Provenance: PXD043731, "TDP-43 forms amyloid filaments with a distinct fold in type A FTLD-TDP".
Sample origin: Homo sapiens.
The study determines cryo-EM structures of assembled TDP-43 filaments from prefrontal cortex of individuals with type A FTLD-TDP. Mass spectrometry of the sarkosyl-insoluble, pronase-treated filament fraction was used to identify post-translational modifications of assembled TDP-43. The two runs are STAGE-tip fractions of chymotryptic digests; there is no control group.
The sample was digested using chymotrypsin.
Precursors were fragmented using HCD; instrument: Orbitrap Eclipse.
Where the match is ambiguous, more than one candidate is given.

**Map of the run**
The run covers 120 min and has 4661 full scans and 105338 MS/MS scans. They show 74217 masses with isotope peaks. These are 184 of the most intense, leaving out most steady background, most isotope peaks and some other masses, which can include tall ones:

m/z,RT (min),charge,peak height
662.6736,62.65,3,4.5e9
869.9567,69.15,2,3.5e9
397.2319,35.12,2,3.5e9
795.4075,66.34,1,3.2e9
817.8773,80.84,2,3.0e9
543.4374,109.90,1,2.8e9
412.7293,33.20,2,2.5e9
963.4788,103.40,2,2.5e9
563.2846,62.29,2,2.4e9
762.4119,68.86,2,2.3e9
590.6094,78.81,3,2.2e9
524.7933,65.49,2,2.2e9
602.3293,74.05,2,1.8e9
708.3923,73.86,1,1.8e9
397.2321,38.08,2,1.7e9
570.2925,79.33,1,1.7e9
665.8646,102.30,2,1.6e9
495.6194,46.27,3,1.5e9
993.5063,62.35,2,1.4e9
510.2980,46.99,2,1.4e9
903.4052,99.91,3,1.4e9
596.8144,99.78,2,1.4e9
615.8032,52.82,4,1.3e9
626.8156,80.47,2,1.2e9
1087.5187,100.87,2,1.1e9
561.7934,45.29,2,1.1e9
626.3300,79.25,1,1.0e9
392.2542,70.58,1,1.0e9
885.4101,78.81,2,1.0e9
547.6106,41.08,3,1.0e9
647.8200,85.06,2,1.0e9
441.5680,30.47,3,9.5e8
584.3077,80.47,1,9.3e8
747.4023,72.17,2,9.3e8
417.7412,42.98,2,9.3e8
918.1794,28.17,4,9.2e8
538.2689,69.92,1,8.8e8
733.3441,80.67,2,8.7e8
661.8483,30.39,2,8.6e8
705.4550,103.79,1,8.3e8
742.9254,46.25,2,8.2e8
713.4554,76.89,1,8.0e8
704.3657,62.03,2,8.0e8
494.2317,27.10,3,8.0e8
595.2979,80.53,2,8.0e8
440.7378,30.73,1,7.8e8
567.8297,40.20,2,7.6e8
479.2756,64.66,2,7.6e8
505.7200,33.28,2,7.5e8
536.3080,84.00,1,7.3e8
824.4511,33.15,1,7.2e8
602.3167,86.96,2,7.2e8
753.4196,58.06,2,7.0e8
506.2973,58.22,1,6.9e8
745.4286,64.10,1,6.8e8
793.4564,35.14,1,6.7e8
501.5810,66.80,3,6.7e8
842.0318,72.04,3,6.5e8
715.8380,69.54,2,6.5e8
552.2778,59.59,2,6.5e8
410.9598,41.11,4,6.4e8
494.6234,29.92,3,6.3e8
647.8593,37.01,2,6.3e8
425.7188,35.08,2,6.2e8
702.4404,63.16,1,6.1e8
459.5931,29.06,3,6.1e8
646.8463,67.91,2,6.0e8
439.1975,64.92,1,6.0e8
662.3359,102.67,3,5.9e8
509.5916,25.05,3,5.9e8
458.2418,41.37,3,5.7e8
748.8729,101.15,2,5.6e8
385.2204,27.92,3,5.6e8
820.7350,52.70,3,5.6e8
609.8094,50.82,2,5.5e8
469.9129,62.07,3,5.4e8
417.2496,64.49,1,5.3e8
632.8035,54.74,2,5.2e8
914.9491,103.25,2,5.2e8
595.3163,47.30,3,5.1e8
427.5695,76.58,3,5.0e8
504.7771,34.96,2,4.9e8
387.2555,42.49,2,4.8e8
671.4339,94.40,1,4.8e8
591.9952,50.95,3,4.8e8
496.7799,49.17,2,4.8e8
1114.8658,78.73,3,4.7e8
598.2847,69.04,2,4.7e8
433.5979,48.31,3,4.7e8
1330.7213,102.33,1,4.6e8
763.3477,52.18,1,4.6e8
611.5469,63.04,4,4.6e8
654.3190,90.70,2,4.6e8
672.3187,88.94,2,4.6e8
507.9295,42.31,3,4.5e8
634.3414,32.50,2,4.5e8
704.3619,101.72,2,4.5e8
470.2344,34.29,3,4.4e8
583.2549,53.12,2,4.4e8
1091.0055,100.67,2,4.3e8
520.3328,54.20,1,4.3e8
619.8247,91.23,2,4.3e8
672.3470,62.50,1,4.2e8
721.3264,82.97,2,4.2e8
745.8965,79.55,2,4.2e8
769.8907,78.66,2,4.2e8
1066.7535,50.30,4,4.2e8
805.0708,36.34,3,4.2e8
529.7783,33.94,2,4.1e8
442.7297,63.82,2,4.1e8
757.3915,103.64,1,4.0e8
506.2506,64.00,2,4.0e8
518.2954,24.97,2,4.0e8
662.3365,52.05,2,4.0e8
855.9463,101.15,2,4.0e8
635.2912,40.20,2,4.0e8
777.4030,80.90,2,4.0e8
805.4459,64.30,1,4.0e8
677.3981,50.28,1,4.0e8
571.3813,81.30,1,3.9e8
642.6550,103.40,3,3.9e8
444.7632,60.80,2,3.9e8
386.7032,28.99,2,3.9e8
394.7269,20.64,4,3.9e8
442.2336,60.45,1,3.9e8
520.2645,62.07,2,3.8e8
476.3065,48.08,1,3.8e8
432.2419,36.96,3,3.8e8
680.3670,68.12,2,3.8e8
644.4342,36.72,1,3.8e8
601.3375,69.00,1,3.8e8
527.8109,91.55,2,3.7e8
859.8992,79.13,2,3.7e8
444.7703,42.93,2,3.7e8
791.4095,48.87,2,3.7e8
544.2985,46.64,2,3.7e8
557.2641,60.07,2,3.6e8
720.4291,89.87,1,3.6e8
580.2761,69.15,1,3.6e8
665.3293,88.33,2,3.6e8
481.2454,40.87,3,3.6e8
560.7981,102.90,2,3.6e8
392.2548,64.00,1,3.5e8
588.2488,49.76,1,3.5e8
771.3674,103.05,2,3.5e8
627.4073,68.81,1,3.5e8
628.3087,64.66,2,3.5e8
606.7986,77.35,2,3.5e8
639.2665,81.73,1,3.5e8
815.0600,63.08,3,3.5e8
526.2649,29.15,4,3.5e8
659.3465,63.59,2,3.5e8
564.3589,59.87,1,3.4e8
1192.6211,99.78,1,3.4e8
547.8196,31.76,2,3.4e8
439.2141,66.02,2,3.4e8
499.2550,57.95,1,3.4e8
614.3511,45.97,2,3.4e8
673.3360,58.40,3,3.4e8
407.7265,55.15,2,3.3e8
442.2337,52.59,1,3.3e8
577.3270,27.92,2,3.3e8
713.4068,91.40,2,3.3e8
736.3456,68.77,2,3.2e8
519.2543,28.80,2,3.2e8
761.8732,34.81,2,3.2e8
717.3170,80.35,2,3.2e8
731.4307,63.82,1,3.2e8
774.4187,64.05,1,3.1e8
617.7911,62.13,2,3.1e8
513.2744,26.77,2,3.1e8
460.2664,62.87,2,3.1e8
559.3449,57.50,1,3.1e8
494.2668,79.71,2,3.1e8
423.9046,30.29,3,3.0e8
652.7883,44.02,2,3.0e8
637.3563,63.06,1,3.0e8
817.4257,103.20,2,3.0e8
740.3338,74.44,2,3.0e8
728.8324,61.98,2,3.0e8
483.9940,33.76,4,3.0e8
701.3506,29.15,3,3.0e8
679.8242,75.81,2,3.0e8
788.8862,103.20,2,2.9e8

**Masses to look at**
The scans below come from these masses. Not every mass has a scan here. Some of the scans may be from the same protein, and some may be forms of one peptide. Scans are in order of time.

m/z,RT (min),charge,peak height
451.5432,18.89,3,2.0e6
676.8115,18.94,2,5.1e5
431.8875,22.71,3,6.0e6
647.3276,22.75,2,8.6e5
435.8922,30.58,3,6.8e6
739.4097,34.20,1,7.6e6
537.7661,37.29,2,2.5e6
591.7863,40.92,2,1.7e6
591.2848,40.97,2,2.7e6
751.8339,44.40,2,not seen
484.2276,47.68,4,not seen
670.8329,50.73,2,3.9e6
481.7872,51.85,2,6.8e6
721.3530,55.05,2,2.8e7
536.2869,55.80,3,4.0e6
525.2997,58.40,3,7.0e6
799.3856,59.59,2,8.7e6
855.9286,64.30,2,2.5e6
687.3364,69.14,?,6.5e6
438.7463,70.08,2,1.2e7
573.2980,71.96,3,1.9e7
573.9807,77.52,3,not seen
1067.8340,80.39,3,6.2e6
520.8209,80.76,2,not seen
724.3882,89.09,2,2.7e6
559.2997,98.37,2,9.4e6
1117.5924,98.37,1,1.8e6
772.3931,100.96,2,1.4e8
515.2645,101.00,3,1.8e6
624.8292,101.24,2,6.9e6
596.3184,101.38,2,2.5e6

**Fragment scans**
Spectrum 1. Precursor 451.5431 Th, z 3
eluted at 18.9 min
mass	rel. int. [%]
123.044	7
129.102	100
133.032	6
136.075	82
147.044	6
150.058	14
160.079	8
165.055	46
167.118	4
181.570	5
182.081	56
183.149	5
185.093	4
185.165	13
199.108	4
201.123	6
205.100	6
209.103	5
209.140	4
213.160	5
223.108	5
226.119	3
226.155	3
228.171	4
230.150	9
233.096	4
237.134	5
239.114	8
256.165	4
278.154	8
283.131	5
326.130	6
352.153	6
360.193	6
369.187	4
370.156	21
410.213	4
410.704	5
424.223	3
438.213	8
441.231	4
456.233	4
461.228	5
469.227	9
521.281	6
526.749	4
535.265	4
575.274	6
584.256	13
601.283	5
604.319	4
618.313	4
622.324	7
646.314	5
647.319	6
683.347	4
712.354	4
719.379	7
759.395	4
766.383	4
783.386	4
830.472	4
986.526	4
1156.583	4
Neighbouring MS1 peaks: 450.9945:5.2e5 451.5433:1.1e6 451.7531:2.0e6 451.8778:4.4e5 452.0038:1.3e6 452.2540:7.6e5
Proposed peptide: MTHVDKAEGTTY (99%)
Protein: AP-3 complex subunit delta-1 (AP3D1, O14617)
Identified fragments: 136.075 [immonium Y], 182.081 [y1], 205.100 [a2], 233.096 [b2], 283.131 [y2], 352.153 [b3-H2O], 370.156 [b3], 441.231 [a4], 469.227 [b4], 526.749 [b10-H2O 2+], 584.256 [b5], 712.354 [b6], 783.386 [b7]

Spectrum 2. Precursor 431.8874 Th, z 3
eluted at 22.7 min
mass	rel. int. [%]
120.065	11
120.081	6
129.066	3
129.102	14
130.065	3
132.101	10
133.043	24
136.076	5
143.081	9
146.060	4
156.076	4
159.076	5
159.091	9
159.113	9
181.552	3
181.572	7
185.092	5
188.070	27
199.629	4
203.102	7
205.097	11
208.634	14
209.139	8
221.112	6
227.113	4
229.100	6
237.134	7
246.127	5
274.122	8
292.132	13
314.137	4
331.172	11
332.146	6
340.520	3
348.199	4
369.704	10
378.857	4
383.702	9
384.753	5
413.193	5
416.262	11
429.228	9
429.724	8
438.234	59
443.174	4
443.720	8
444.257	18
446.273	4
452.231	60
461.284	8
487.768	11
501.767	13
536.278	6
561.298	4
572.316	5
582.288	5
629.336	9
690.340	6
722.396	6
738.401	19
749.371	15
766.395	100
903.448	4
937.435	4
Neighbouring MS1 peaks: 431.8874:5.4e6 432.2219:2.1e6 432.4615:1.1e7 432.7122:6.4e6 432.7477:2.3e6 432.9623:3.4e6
Proposed peptide: SRSIQGHHVC[Carbamidomethyl]L (99%)
Protein: AP-3 complex subunit delta-1 (AP3D1, O14617)
Identified fragments: 132.101 [y1], 133.043 [immonium C(cam)], 227.113 [b2-NH3], 274.122 [y2-H2O], 292.132 [y2], 331.172 [b3], 332.146 [GHH internal], 383.702 [b7 2+], 416.262 [a4], 443.720 [b8-NH3 2+], 444.257 [b4], 452.231 [b8 2+], 501.767 [b9 2+], 572.316 [b5], 629.336 [b6], 738.401 [a7], 749.371 [b7-NH3], 766.395 [b7], 903.448 [b8]

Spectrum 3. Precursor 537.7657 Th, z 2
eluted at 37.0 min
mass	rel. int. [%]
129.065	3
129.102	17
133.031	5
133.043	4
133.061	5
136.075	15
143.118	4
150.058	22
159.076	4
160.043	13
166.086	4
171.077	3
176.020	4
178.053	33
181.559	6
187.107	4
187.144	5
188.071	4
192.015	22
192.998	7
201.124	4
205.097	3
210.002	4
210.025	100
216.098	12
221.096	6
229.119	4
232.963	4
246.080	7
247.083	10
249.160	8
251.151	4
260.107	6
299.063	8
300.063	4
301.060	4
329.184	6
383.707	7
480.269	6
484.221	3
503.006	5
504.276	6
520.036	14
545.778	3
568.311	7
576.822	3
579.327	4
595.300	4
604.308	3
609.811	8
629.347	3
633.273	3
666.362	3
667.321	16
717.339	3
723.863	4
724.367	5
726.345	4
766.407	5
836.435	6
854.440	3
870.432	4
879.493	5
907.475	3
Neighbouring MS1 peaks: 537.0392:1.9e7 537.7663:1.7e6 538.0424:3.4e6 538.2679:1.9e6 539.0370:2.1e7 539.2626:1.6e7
Proposed peptide: TNLIHSTSAM (90%)
Protein: AP-3 complex subunit delta-1 (AP3D1, O14617)
Identified fragments: 150.058 [y1], 216.098 [b2], 221.096 [y2], 329.184 [b3], 579.327 [b5], 633.273 [y6], 666.362 [b6], 836.435 [b8-H2O], 854.440 [b8], 907.475 [b9-H2O]

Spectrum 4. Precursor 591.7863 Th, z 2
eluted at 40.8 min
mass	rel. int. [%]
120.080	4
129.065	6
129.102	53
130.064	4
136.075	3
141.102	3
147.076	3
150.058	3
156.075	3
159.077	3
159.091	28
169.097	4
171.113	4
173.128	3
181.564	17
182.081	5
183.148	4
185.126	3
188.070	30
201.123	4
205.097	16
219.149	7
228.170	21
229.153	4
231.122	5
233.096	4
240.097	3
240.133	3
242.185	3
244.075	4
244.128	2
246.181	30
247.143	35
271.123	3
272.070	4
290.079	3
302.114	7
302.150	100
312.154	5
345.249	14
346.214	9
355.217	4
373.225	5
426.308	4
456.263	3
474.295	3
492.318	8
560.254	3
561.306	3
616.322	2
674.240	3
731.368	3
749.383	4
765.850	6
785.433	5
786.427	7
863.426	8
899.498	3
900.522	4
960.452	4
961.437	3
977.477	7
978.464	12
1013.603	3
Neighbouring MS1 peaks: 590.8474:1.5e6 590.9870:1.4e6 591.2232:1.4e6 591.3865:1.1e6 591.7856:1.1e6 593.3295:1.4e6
Proposed peptide: KLMTSSTNNW with an M+1 precursor (95%)
Protein: AP-3 complex subunit delta-1 (AP3D1, O14617)
Identified fragments: 159.091 [immonium W], 205.097 [y1], 242.185 [b2], 302.114 [y2-NH3], 355.217 [b3-H2O], 373.225 [b3], 456.263 [b4-H2O], 561.306 [b5], 731.368 [b7-H2O], 749.383 [b7], 863.426 [b8], 977.477 [b9]

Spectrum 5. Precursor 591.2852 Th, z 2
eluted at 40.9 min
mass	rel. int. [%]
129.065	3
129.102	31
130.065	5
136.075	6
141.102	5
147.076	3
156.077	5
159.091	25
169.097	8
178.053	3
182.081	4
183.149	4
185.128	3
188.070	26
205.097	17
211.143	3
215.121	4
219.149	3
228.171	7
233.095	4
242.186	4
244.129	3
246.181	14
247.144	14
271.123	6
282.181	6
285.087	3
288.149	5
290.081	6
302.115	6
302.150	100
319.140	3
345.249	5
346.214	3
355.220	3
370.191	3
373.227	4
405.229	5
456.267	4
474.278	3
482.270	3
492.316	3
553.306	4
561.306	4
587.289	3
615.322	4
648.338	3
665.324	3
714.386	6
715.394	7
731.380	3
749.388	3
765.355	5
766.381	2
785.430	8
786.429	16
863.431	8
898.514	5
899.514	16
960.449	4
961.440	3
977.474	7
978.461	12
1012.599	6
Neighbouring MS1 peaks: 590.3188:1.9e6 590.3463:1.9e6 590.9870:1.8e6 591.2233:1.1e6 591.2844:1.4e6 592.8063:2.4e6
Proposed peptide: KLMTSSTNNW (99%)
Protein: AP-3 complex subunit delta-1 (AP3D1, O14617)
Identified fragments: 159.091 [immonium W], 205.097 [y1], 242.186 [b2], 302.115 [y2-NH3], 319.140 [y2], 355.220 [b3-H2O], 373.227 [b3], 456.267 [b4-H2O], 474.278 [b4], 561.306 [b5], 648.338 [b6], 731.380 [b7-H2O], 749.388 [b7], 863.431 [b8], 960.449 [b9-NH3], 977.474 [b9]

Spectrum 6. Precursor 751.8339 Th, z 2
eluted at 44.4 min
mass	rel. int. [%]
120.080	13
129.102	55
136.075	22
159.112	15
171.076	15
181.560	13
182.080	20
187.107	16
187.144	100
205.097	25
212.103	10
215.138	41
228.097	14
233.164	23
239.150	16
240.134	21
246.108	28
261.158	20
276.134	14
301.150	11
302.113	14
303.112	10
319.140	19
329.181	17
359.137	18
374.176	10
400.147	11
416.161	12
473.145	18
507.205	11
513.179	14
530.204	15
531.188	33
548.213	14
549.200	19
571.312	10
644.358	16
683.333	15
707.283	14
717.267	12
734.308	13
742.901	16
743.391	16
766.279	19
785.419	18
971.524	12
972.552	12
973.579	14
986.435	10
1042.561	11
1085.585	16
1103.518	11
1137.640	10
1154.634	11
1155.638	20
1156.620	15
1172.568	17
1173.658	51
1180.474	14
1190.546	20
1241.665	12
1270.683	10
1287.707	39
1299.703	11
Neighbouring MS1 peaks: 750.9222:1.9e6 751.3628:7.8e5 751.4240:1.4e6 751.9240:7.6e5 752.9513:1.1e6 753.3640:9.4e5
Proposed peptide: SVVERVDSC[Carbamidomethyl]ASMY (90%)
Protein: AP-3 complex subunit delta-1 (AP3D1, O14617)
Identified fragments: 136.075 [immonium Y], 159.112 [a2], 182.080 [y1], 187.107 [b2], 400.147 [y3], 571.312 [b5], 785.419 [b7], 1103.518 [b10], 1190.546 [b11]

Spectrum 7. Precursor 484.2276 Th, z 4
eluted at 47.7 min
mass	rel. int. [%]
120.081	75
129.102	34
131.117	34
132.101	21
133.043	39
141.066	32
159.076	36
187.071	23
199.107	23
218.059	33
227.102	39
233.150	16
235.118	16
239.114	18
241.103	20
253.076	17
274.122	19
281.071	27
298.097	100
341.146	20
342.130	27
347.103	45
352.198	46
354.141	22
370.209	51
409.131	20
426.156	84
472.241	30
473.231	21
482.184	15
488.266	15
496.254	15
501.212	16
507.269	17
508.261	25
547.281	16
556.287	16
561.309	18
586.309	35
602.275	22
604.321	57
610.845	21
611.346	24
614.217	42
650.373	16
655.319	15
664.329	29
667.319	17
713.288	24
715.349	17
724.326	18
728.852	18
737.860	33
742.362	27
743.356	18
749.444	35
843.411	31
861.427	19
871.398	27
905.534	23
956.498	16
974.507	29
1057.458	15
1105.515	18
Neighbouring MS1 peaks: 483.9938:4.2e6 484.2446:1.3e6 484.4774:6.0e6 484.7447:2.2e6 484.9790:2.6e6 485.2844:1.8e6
Proposed peptide: IC[Carbamidomethyl]GEFSEHLQEPHHTL (99%)
Protein: AP-3 complex subunit delta-1 (AP3D1, O14617)
Identified fragments: 120.081 [immonium F], 132.101 [y1], 133.043 [immonium C(cam)], 233.150 [y2], 274.122 [b2], 347.103 [C[Carbamidomethyl]GE internal], 352.198 [y3-H2O], 354.141 [SEH internal], 370.209 [y3], 501.212 [FSEH internal], 507.269 [y4], 547.281 [y9-H2O 2+], 556.287 [y9 2+], 586.309 [y5-H2O], 604.321 [y5], 655.319 [y11-H2O 2+], 664.329 [y11 2+], 715.349 [y6-H2O], 728.852 [y12-H2O 2+], 737.860 [y12 2+], 843.411 [y7-H2O], 861.427 [y7], 956.498 [y8-H2O], 974.507 [y8]

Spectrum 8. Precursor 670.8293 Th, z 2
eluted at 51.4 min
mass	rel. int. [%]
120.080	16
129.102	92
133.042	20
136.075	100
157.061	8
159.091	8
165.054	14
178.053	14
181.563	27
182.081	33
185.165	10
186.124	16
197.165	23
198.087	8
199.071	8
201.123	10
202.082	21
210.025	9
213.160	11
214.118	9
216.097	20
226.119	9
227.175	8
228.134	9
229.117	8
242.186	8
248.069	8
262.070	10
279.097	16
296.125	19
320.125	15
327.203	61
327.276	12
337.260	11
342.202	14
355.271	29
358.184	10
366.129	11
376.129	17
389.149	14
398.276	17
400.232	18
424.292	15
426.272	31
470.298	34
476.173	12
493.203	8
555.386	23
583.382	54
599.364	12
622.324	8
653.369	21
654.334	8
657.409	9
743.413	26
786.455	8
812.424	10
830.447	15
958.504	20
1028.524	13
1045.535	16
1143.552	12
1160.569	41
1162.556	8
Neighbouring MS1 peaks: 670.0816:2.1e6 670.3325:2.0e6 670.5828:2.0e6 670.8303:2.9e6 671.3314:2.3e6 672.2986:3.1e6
Proposed peptide: KIIDIC[Carbamidomethyl]SQSNY (99%)
Protein: AP-3 complex subunit delta-1 (AP3D1, O14617)
Identified fragments: 133.042 [immonium C(cam)], 136.075 [immonium Y], 182.081 [y1], 242.186 [b2], 279.097 [y2-NH3], 296.125 [y2], 327.276 [a3], 337.260 [b3-H2O], 342.202 [IID internal], 355.271 [b3], 366.129 [y3-NH3], 376.129 [C[Carbamidomethyl]SQ internal], 389.149 [DIC[Carbamidomethyl] internal], 470.298 [b4], 493.203 [y4-H2O], 555.386 [a5], 583.382 [b5], 743.413 [b6], 830.447 [b7], 958.504 [b8], 1045.535 [b9]

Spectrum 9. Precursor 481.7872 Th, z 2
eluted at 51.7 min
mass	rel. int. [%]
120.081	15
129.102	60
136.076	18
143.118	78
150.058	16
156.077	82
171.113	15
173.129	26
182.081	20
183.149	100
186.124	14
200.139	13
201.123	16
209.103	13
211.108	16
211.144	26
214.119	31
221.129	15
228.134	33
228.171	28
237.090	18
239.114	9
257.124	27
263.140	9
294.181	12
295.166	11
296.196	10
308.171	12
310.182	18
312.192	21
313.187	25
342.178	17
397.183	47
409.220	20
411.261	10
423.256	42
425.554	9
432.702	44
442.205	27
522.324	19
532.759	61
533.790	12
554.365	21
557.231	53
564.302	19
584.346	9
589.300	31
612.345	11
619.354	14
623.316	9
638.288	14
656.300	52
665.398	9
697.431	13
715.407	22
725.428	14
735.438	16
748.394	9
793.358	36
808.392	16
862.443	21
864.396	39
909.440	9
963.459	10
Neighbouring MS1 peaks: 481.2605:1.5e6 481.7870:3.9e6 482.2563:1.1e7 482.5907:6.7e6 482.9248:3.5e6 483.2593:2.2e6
Proposed peptide: VQNVVKLY (90%)
Protein: AP-3 complex subunit delta-1 (AP3D1, O14617)
Identified fragments: 136.076 [immonium Y], 182.081 [y1], 200.139 [a2], 211.108 [b2-NH3], 228.134 [b2], 295.166 [y2], 342.178 [b3], 423.256 [y3], 522.324 [y4], 735.438 [y6]

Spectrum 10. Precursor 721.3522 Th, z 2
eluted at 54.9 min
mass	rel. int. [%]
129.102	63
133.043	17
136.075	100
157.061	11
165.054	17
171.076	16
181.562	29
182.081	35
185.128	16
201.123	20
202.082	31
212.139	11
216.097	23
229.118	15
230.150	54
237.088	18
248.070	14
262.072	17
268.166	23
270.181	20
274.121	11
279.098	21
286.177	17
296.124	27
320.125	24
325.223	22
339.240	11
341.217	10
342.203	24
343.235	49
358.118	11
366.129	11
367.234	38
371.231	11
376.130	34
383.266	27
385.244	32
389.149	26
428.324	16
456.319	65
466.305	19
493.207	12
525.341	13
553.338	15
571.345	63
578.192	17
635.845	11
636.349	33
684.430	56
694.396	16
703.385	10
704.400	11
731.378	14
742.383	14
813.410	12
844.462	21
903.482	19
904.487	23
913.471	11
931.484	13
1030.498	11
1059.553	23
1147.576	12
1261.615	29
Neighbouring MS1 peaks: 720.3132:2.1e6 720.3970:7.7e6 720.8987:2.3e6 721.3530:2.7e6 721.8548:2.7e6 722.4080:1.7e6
Compared with scan 8, the neutral mass is about 101.05 Da heavier. Recurring here: that scan's y1 and y2. Moved by the same mass: scan 8's b2 to 343.235 (b3 here), b3 to 456.319 (b4 here), b4 to 571.345 (b5 here), b5 to 684.430 (b6 here), b6 to 844.462 (b7 here).
Proposed peptide: TKIIDIC[Carbamidomethyl]SQSNY (99%)
Protein: AP-3 complex subunit delta-1 (AP3D1, O14617)
Identified fragments: 133.043 [immonium C(cam)], 136.075 [immonium Y], 182.081 [y1], 201.123 [ID-CO internal], 202.082 [SN internal], 212.139 [b2-H2O], 216.097 [SQ internal], 229.118 [ID internal], 230.150 [b2], 248.070 [C[Carbamidomethyl]S internal], 274.121 [IC[Carbamidomethyl] internal], 279.098 [y2-NH3], 296.124 [y2], 325.223 [b3-H2O], 342.203 [IID internal], 343.235 [b3], 358.118 [C[Carbamidomethyl]SQ-H2O internal], 366.129 [y3-NH3], 376.130 [C[Carbamidomethyl]SQ internal], 389.149 [DIC[Carbamidomethyl] internal], 428.324 [a4], 456.319 [b4], 493.207 [y4-H2O], 553.338 [b5-H2O], 571.345 [b5], 684.430 [b6], 844.462 [b7], 913.471 [b8-H2O], 931.484 [b8], 1059.553 [b9]

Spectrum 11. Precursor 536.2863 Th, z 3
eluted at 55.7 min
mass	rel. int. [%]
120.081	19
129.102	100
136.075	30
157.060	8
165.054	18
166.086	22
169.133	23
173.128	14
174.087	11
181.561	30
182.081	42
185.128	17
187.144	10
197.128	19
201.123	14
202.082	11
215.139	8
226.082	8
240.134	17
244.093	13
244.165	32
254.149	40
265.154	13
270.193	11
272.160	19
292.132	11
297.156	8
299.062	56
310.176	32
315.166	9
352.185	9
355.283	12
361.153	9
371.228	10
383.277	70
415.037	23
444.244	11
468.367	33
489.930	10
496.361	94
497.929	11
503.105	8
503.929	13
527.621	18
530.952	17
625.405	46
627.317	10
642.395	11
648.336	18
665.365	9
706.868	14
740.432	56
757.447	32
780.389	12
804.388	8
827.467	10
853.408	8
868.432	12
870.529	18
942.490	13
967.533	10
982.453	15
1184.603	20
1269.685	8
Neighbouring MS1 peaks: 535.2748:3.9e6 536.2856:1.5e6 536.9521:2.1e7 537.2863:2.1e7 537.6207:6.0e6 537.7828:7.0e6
Proposed peptide: RILIEDSDQNLKY (99%)
Protein: AP-3 complex subunit delta-1 (AP3D1, O14617)
Identified fragments: 136.075 [immonium Y], 182.081 [y1], 270.193 [b2], 310.176 [y2], 355.283 [a3], 383.277 [b3], 468.367 [a4], 496.361 [b4], 625.405 [b5], 648.336 [y5-NH3], 665.365 [y5], 740.432 [b6], 780.389 [y6], 827.467 [b7], 942.490 [b8], 982.453 [y8], 1184.603 [b10]

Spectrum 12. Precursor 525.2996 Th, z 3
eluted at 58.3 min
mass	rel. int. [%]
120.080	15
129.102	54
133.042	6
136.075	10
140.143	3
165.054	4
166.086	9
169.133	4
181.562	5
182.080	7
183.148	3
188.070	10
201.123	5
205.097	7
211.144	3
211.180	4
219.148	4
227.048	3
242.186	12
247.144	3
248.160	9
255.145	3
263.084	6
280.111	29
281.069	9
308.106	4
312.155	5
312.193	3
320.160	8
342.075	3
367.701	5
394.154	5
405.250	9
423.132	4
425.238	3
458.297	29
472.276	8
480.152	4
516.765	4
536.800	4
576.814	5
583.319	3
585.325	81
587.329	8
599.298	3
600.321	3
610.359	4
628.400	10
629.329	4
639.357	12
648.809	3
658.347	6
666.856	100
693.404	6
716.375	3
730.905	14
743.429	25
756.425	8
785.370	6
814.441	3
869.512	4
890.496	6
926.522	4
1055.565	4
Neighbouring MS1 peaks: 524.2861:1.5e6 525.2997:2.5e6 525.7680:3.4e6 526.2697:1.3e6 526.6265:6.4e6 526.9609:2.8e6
Proposed peptide: LKYPESLRPAFPR (99%)
Protein: AP-3 complex subunit delta-1 (AP3D1, O14617)
Identified fragments: 120.080 [immonium F], 136.075 [immonium Y], 201.123 [SL internal], 242.186 [b2], 255.145 [y2-NH3], 405.250 [b3], 472.276 [y8 2+], 536.800 [y9 2+], 576.814 [y10-NH3 2+], 583.319 [PESLR internal], 585.325 [y10 2+], 587.329 [y5], 658.347 [y11-NH3 2+], 666.856 [y11 2+], 730.905 [y12 2+], 743.429 [y6], 814.441 [b7-NH3], 926.522 [y8-NH3], 1055.565 [y9-NH3]

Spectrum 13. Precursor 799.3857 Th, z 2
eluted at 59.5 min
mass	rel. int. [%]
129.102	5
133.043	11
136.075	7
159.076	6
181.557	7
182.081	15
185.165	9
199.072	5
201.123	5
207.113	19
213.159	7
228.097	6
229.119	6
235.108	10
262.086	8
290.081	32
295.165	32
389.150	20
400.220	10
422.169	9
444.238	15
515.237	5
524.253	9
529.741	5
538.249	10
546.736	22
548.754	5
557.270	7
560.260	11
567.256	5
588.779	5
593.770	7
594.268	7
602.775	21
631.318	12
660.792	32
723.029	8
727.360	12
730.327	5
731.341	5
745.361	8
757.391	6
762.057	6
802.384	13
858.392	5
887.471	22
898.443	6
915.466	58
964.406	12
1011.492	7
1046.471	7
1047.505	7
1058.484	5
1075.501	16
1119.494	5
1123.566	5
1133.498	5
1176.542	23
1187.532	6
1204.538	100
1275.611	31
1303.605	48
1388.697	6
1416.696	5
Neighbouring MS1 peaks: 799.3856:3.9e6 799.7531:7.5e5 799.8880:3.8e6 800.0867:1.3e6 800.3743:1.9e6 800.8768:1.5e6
Proposed peptide: ASSTQRNGIC[Carbamidomethyl]EVLY (99%)
Protein: AP-3 complex subunit delta-1 (AP3D1, O14617)
Identified fragments: 133.043 [immonium C(cam)], 136.075 [immonium Y], 159.076 [b2], 182.081 [y1], 185.165 [VL-CO internal], 201.123 [EV-CO internal], 213.159 [VL internal], 228.097 [b3-H2O], 229.119 [EV internal], 262.086 [C[Carbamidomethyl]E-CO internal], 290.081 [C[Carbamidomethyl]E internal], 295.165 [y2], 389.150 [C[Carbamidomethyl]EV internal], 529.741 [b10-NH3 2+], 538.249 [b10 2+], 593.770 [b11-H2O 2+], 594.268 [b11-NH3 2+], 602.775 [b11 2+], 631.318 [b6], 727.360 [b7-H2O], 745.361 [b7], 802.384 [b8], 887.471 [a9], 898.443 [b9-NH3], 915.466 [b9], 1047.505 [a10], 1058.484 [b10-NH3], 1075.501 [b10], 1123.566 [y9], 1176.542 [a11], 1187.532 [b11-NH3], 1204.538 [b11], 1275.611 [a12], 1303.605 [b12], 1388.697 [a13], 1416.696 [b13]

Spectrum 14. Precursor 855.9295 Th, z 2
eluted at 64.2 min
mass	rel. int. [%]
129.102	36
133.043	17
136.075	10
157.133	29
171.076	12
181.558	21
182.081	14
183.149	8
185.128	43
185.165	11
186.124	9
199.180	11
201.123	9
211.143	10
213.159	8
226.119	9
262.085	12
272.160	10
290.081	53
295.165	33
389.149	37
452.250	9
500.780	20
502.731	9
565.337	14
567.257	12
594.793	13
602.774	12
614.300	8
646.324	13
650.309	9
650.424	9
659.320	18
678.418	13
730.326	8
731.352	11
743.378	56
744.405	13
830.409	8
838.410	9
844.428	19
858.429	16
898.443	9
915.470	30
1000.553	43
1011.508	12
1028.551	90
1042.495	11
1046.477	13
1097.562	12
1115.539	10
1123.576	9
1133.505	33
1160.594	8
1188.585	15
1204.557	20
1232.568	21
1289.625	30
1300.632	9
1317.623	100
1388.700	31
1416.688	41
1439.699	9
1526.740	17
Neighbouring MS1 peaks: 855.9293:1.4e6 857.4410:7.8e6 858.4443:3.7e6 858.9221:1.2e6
Against scan 13, this peptide measures about 113.09 Da heavier. Shared peaks include scan 13's y1, y2 and y9. Moved by the same mass: that scan's b2 to 272.160 (b3 here), b6 to 744.405 (b7 here), b7 to 858.429 (b8 here), b8 to 915.470 (b9 here), b9 to 1028.551 (b10 here).
Proposed peptide: LASSTQRNGIC[Carbamidomethyl]EVLY (99%)
Protein: AP-3 complex subunit delta-1 (AP3D1, O14617)
Identified fragments: 133.043 [immonium C(cam)], 136.075 [immonium Y], 157.133 [a2], 182.081 [y1], 185.128 [b2], 185.165 [VL-CO internal], 213.159 [VL internal], 262.085 [C[Carbamidomethyl]E-CO internal], 272.160 [b3], 290.081 [C[Carbamidomethyl]E internal], 295.165 [y2], 389.149 [C[Carbamidomethyl]EV internal], 594.793 [b11 2+], 650.309 [b12-H2O 2+], 659.320 [b12 2+], 744.405 [b7], 858.429 [b8], 898.443 [b9-NH3], 915.470 [b9], 1000.553 [a10], 1011.508 [b10-NH3], 1028.551 [b10], 1123.576 [y9], 1160.594 [a11], 1188.585 [b11], 1289.625 [a12], 1317.623 [b12], 1388.700 [a13], 1416.688 [b13], 1439.699 [y12], 1526.740 [y13]

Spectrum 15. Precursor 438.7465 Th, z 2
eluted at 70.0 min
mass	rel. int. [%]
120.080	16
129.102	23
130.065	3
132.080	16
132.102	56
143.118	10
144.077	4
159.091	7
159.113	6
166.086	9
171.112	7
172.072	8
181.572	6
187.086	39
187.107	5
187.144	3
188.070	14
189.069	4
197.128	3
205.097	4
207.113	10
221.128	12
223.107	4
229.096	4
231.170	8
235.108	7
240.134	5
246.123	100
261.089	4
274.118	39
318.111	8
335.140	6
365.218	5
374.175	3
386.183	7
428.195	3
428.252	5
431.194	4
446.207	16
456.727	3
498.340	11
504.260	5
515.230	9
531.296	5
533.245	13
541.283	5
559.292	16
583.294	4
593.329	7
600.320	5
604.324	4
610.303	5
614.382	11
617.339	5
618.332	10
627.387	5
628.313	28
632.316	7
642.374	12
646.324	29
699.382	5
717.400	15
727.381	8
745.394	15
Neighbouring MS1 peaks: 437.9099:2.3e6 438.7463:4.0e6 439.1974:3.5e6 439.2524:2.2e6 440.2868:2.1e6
Proposed peptide: KGMELSVL (99%)
Protein: AP-3 complex subunit delta-1 (AP3D1, O14617)
Identified fragments: 132.102 [y1], 231.170 [y2], 318.111 [GME internal], 374.175 [MEL internal], 428.195 [b4-H2O], 431.194 [GMEL internal], 446.207 [b4], 531.296 [a5], 541.283 [b5-H2O], 559.292 [b5], 618.332 [a6], 628.313 [b6-H2O], 646.324 [b6], 717.400 [a7], 727.381 [b7-H2O], 745.394 [b7]

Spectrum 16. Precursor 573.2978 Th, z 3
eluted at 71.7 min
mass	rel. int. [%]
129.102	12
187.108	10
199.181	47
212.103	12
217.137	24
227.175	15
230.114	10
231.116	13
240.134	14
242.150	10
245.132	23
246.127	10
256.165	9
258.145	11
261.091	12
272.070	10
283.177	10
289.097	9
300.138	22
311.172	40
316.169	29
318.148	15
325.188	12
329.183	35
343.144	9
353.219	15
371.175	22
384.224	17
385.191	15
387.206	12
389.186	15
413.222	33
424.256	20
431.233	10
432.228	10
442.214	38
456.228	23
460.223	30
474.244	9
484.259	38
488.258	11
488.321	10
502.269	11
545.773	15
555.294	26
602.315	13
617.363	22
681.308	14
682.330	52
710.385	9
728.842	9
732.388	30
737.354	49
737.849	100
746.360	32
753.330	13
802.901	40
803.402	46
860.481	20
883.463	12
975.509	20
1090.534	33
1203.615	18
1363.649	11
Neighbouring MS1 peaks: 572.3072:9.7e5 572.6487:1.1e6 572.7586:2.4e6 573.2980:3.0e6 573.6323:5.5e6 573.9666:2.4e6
Proposed peptide: ILQC[Carbamidomethyl]LDDKDESIRL (99%)
Protein: AP-3 complex subunit delta-1 (AP3D1, O14617)
Identified fragments: 199.181 [a2], 227.175 [b2], 242.150 [LQ internal], 289.097 [QC[Carbamidomethyl] internal], 488.258 [y8 2+], 488.321 [y4], 545.773 [y9 2+], 602.315 [y10 2+], 617.363 [y5], 682.330 [y11 2+], 732.388 [y6], 737.354 [y12-H2O 2+], 737.849 [y12-NH3 2+], 746.360 [y12 2+], 802.901 [y13 2+], 803.402 [y13 2+ isotope], 860.481 [y7], 975.509 [y8], 1090.534 [y9], 1203.615 [y10], 1363.649 [y11]

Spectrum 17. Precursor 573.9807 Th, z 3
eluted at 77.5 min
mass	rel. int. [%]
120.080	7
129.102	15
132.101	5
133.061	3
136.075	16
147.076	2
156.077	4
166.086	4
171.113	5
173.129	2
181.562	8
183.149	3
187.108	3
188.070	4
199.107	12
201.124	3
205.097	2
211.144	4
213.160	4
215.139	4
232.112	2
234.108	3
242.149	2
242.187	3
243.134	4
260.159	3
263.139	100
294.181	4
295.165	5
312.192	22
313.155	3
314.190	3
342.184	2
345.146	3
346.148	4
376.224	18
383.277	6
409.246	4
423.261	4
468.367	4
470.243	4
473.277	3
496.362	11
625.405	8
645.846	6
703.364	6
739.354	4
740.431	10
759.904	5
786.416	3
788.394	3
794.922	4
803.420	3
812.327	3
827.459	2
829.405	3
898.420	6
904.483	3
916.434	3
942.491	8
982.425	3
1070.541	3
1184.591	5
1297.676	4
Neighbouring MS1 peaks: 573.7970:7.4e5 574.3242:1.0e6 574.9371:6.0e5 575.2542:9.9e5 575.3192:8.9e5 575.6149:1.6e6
Against scan 11, this peptide measures about 113.08 Da heavier. Shared peaks include scan 11's b3, b4, b5, b6, b7, b8 and b10. Moved by the same mass: that scan's y1 to 295.165 (y2 here), y2 to 423.261 (y3 here).
Proposed peptide: RILIEDSDQNLKYL (99%)
Protein: AP-3 complex subunit delta-1 (AP3D1, O14617)
Identified fragments: 132.101 [y1], 136.075 [immonium Y], 260.159 [y4-NH3 2+], 295.165 [y2], 383.277 [b3], 423.261 [y3], 468.367 [a4], 496.362 [b4], 625.405 [b5], 740.431 [b6], 794.922 [b13 2+], 827.459 [b7], 942.491 [b8], 1070.541 [b9], 1184.591 [b10], 1297.676 [b11]

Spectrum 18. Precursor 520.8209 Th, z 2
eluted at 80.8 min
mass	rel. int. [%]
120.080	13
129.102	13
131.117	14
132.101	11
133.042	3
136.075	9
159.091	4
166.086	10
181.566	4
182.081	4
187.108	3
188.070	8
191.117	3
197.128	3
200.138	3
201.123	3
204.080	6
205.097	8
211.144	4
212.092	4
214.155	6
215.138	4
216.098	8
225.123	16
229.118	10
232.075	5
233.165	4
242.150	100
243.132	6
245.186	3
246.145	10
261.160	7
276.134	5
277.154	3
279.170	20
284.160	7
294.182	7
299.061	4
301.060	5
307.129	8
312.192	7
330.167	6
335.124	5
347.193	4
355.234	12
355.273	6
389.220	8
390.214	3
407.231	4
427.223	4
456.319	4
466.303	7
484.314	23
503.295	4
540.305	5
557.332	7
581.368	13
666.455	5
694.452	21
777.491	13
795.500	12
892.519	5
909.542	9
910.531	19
Proposed peptide: KLIEPLTNL (99%)
Protein: AP-3 complex subunit delta-1 (AP3D1, O14617)
Identified fragments: 132.101 [y1], 229.118 [y2-NH3], 246.145 [y2], 294.182 [PLT-H2O internal], 312.192 [PLT internal], 330.167 [y3-NH3], 347.193 [y3], 355.273 [b3], 456.319 [a4], 466.303 [b4-H2O], 484.314 [b4], 540.305 [y5-NH3], 557.332 [y5], 581.368 [b5], 666.455 [a6], 694.452 [b6], 777.491 [b7-H2O], 795.500 [b7], 892.519 [b8-NH3], 909.542 [b8]

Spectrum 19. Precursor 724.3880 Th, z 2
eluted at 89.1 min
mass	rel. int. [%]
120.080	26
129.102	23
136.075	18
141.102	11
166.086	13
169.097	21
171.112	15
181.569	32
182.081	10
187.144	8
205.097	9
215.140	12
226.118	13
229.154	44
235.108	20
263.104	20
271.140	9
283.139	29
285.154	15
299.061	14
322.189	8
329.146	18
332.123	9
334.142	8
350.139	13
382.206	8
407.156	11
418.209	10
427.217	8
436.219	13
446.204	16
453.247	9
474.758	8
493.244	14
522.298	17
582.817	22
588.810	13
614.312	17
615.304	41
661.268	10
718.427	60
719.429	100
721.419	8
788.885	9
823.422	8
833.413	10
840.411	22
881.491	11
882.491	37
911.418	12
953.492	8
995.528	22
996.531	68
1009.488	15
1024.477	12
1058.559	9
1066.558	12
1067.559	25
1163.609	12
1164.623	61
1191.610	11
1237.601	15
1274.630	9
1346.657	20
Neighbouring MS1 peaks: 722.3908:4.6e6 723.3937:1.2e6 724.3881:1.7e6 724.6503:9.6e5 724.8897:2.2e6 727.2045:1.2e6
Proposed peptide: LGNPANYPVSIRF (99%)
Protein: Trafficking protein particle complex subunit 4 (TRAPPC4, Q9Y296)
Identified fragments: 120.080 [immonium F], 136.075 [immonium Y], 166.086 [y1], 171.112 [b2], 283.139 [NPA internal], 285.154 [b3], 322.189 [y2], 382.206 [b4], 436.219 [b5-NH3], 446.204 [PANY internal], 453.247 [b5], 522.298 [y4], 718.427 [y6], 881.491 [y7], 995.528 [y8], 1066.558 [y9], 1163.609 [y10]

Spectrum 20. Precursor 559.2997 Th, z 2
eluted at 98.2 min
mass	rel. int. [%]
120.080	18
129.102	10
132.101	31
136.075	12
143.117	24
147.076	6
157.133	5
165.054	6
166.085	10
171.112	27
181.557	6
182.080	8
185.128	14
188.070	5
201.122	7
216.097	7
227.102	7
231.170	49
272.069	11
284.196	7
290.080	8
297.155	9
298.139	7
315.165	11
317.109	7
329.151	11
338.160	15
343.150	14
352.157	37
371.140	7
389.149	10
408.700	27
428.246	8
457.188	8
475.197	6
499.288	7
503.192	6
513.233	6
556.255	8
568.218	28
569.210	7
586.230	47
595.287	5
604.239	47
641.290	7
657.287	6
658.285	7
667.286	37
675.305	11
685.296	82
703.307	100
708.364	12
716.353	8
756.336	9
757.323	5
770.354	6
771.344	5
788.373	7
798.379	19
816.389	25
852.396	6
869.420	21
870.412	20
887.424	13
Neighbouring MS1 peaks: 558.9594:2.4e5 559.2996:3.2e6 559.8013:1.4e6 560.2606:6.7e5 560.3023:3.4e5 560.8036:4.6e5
Proposed peptide: EC[Carbamidomethyl]VNTVIAVL (99%)
Protein: AP-3 complex subunit delta-1 (AP3D1, O14617)
Identified fragments: 132.101 [y1], 143.117 [AV-CO internal], 157.133 [IA-CO internal], 171.112 [AV internal], 185.128 [IA internal], 201.122 [TV internal], 216.097 [NT internal], 231.170 [y2], 272.069 [b2-H2O], 284.196 [y3-H2O], 290.080 [b2], 297.155 [VNT-H2O internal], 315.165 [VNT internal], 371.140 [b3-H2O], 389.149 [b3], 428.246 [NTVI internal], 475.197 [a4], 503.192 [b4], 586.230 [b5-H2O], 604.239 [b5], 685.296 [b6-H2O], 703.307 [b6], 798.379 [b7-H2O], 816.389 [b7], 869.420 [b8-H2O], 887.424 [b8]

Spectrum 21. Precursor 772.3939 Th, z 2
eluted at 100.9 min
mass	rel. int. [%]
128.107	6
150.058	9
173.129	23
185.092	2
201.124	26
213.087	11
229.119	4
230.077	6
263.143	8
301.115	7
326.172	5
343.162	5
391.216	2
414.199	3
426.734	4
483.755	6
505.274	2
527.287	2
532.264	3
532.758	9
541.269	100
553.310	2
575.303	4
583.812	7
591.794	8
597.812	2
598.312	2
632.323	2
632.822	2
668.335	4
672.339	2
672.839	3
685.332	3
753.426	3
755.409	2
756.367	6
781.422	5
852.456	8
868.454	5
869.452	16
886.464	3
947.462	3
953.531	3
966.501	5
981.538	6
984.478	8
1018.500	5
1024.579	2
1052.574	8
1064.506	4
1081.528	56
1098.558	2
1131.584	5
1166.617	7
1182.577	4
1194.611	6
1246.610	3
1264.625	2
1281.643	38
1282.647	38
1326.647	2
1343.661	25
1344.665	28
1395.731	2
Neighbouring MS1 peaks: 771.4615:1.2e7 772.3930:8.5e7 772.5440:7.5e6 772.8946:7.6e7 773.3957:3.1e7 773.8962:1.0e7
Proposed peptide: VTPDLARDLANDIM (99%)
Protein: AP-3 complex subunit delta-1 (AP3D1, O14617)
Identified fragments: 150.058 [y1], 173.129 [a2], 201.124 [b2], 263.143 [y2], 301.115 [AND internal], 326.172 [PDL internal], 343.162 [NDI internal], 414.199 [DLAN internal], 553.310 [PDLAR internal], 575.303 [b11-NH3 2+], 583.812 [b11 2+], 632.323 [b12-H2O 2+], 632.822 [b12-H2O 2+ isotope], 668.335 [PDLARD internal], 672.339 [y12 2+], 672.839 [y12 2+ isotope], 753.426 [b7], 868.454 [b8], 947.462 [y8], 981.538 [b9], 1018.500 [y9], 1024.579 [a10], 1052.574 [b10], 1131.584 [y10], 1166.617 [b11], 1246.610 [y11], 1264.625 [b12-NH3], 1281.643 [b12], 1282.647 [b12 isotope], 1326.647 [y12-NH3], 1343.661 [y12], 1344.665 [y12 isotope]

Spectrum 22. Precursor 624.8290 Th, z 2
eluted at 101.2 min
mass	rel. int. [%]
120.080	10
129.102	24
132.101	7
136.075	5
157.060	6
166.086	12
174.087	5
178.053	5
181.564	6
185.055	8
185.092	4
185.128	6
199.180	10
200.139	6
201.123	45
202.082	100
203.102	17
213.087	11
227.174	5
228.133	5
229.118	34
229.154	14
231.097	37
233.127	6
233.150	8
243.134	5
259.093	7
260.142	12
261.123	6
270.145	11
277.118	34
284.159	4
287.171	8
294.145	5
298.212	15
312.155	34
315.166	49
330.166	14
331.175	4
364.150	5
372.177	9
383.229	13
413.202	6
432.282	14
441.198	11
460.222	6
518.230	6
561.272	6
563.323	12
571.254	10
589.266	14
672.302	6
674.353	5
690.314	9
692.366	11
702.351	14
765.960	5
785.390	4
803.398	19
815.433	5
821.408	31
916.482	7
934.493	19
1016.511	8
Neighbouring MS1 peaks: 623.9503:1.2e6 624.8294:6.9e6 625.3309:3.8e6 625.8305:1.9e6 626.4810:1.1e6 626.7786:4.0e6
Proposed peptide: SNLLEEMKATL (99%)
Protein: AP-3 complex subunit delta-1 (AP3D1, O14617)
Identified fragments: 132.101 [y1], 174.087 [a2], 185.055 [b2-NH3], 202.082 [b2], 233.150 [y2], 287.171 [a3], 315.166 [b3], 372.177 [LEE internal], 432.282 [y4], 460.222 [EMKA internal], 518.230 [EEMK internal], 563.323 [y5], 674.353 [y6-H2O], 692.366 [y6], 803.398 [y7-H2O], 821.408 [y7], 916.482 [y8-H2O], 934.493 [y8], 1016.511 [b9]

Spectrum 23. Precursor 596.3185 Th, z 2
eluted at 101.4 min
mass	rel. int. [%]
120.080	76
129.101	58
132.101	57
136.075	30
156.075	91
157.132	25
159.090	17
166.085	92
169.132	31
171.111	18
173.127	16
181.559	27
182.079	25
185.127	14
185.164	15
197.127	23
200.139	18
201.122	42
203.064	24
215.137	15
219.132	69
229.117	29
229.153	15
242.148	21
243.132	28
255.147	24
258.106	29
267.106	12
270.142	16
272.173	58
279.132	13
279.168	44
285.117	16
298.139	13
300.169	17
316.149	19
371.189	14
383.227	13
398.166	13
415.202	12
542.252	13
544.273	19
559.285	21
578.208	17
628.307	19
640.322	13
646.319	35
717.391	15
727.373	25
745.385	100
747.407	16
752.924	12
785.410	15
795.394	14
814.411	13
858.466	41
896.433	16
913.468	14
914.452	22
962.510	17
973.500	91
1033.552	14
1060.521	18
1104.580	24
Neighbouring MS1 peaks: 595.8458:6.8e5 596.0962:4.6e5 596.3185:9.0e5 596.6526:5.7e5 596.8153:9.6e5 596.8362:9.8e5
Compared with scan 15, this peptide measures about 315.14 Da heavier. The peaks in common include scan 15's b5, b6, b7 and y1.
Proposed peptide: KGMELSVLDSL (99%)
Protein: AP-3 complex subunit delta-1 (AP3D1, O14617)
Identified fragments: 132.101 [y1], 201.122 [y2-H2O], 219.132 [y2], 316.149 [y3-H2O], 542.252 [b5-NH3], 559.285 [b5], 628.307 [b6-H2O], 646.319 [b6], 717.391 [a7], 727.373 [b7-H2O], 745.385 [b7], 858.466 [b8], 973.500 [b9], 1060.521 [b10]

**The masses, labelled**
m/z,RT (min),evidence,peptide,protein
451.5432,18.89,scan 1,MTHVDKAEGTTY,AP3D1
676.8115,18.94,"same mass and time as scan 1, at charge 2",MTHVDKAEGTTY,AP3D1
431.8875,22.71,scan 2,SRSIQGHHVC[Carbamidomethyl]L,AP3D1
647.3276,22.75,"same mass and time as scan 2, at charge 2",SRSIQGHHVC[Carbamidomethyl]L,AP3D1
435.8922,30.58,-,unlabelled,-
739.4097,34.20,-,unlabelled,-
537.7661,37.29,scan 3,TNLIHSTSAM,AP3D1
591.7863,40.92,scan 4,KLMTSSTNNW with an M+1 precursor,AP3D1
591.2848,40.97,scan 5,KLMTSSTNNW,AP3D1
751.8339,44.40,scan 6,SVVERVDSC[Carbamidomethyl]ASMY,AP3D1
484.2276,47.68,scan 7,IC[Carbamidomethyl]GEFSEHLQEPHHTL,AP3D1
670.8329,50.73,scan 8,KIIDIC[Carbamidomethyl]SQSNY,AP3D1
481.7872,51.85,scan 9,VQNVVKLY,AP3D1
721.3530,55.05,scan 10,TKIIDIC[Carbamidomethyl]SQSNY,AP3D1
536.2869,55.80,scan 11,RILIEDSDQNLKY,AP3D1
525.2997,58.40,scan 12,LKYPESLRPAFPR,AP3D1
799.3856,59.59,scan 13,ASSTQRNGIC[Carbamidomethyl]EVLY,AP3D1
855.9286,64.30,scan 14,LASSTQRNGIC[Carbamidomethyl]EVLY,AP3D1
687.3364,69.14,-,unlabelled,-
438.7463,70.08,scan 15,KGMELSVL,AP3D1
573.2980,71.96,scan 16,ILQC[Carbamidomethyl]LDDKDESIRL,AP3D1
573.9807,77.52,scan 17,RILIEDSDQNLKYL,AP3D1
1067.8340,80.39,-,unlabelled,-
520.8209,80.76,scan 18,KLIEPLTNL,AP3D1
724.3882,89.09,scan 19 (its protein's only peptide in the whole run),LGNPANYPVSIRF,TRAPPC4 (rests on one peptide)
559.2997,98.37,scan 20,EC[Carbamidomethyl]VNTVIAVL,AP3D1
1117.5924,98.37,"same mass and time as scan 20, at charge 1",EC[Carbamidomethyl]VNTVIAVL,AP3D1
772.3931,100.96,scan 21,VTPDLARDLANDIM,AP3D1
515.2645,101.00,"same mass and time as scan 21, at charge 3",VTPDLARDLANDIM,AP3D1
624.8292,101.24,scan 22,SNLLEEMKATL,AP3D1
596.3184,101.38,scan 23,KGMELSVLDSL,AP3D1

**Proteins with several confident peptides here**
- Scans 1, 2, 3, 4, 5, 6, 7, 8, 9, 10, 11, 12, 13, 14, 15, 16, 17, 18, 20, 21, 22 and 23: 21 peptides of AP-3 complex subunit delta-1 (AP3D1, O14617). These scans cover residues 139-152, 175-187, 227-236, 258-273, 278-287, 309-322, 345-358, 381-392, 398-409, 469-483, 488-503, 523-530, 962-972, 1095-1118 and 1140-1150 of its 1153 residues.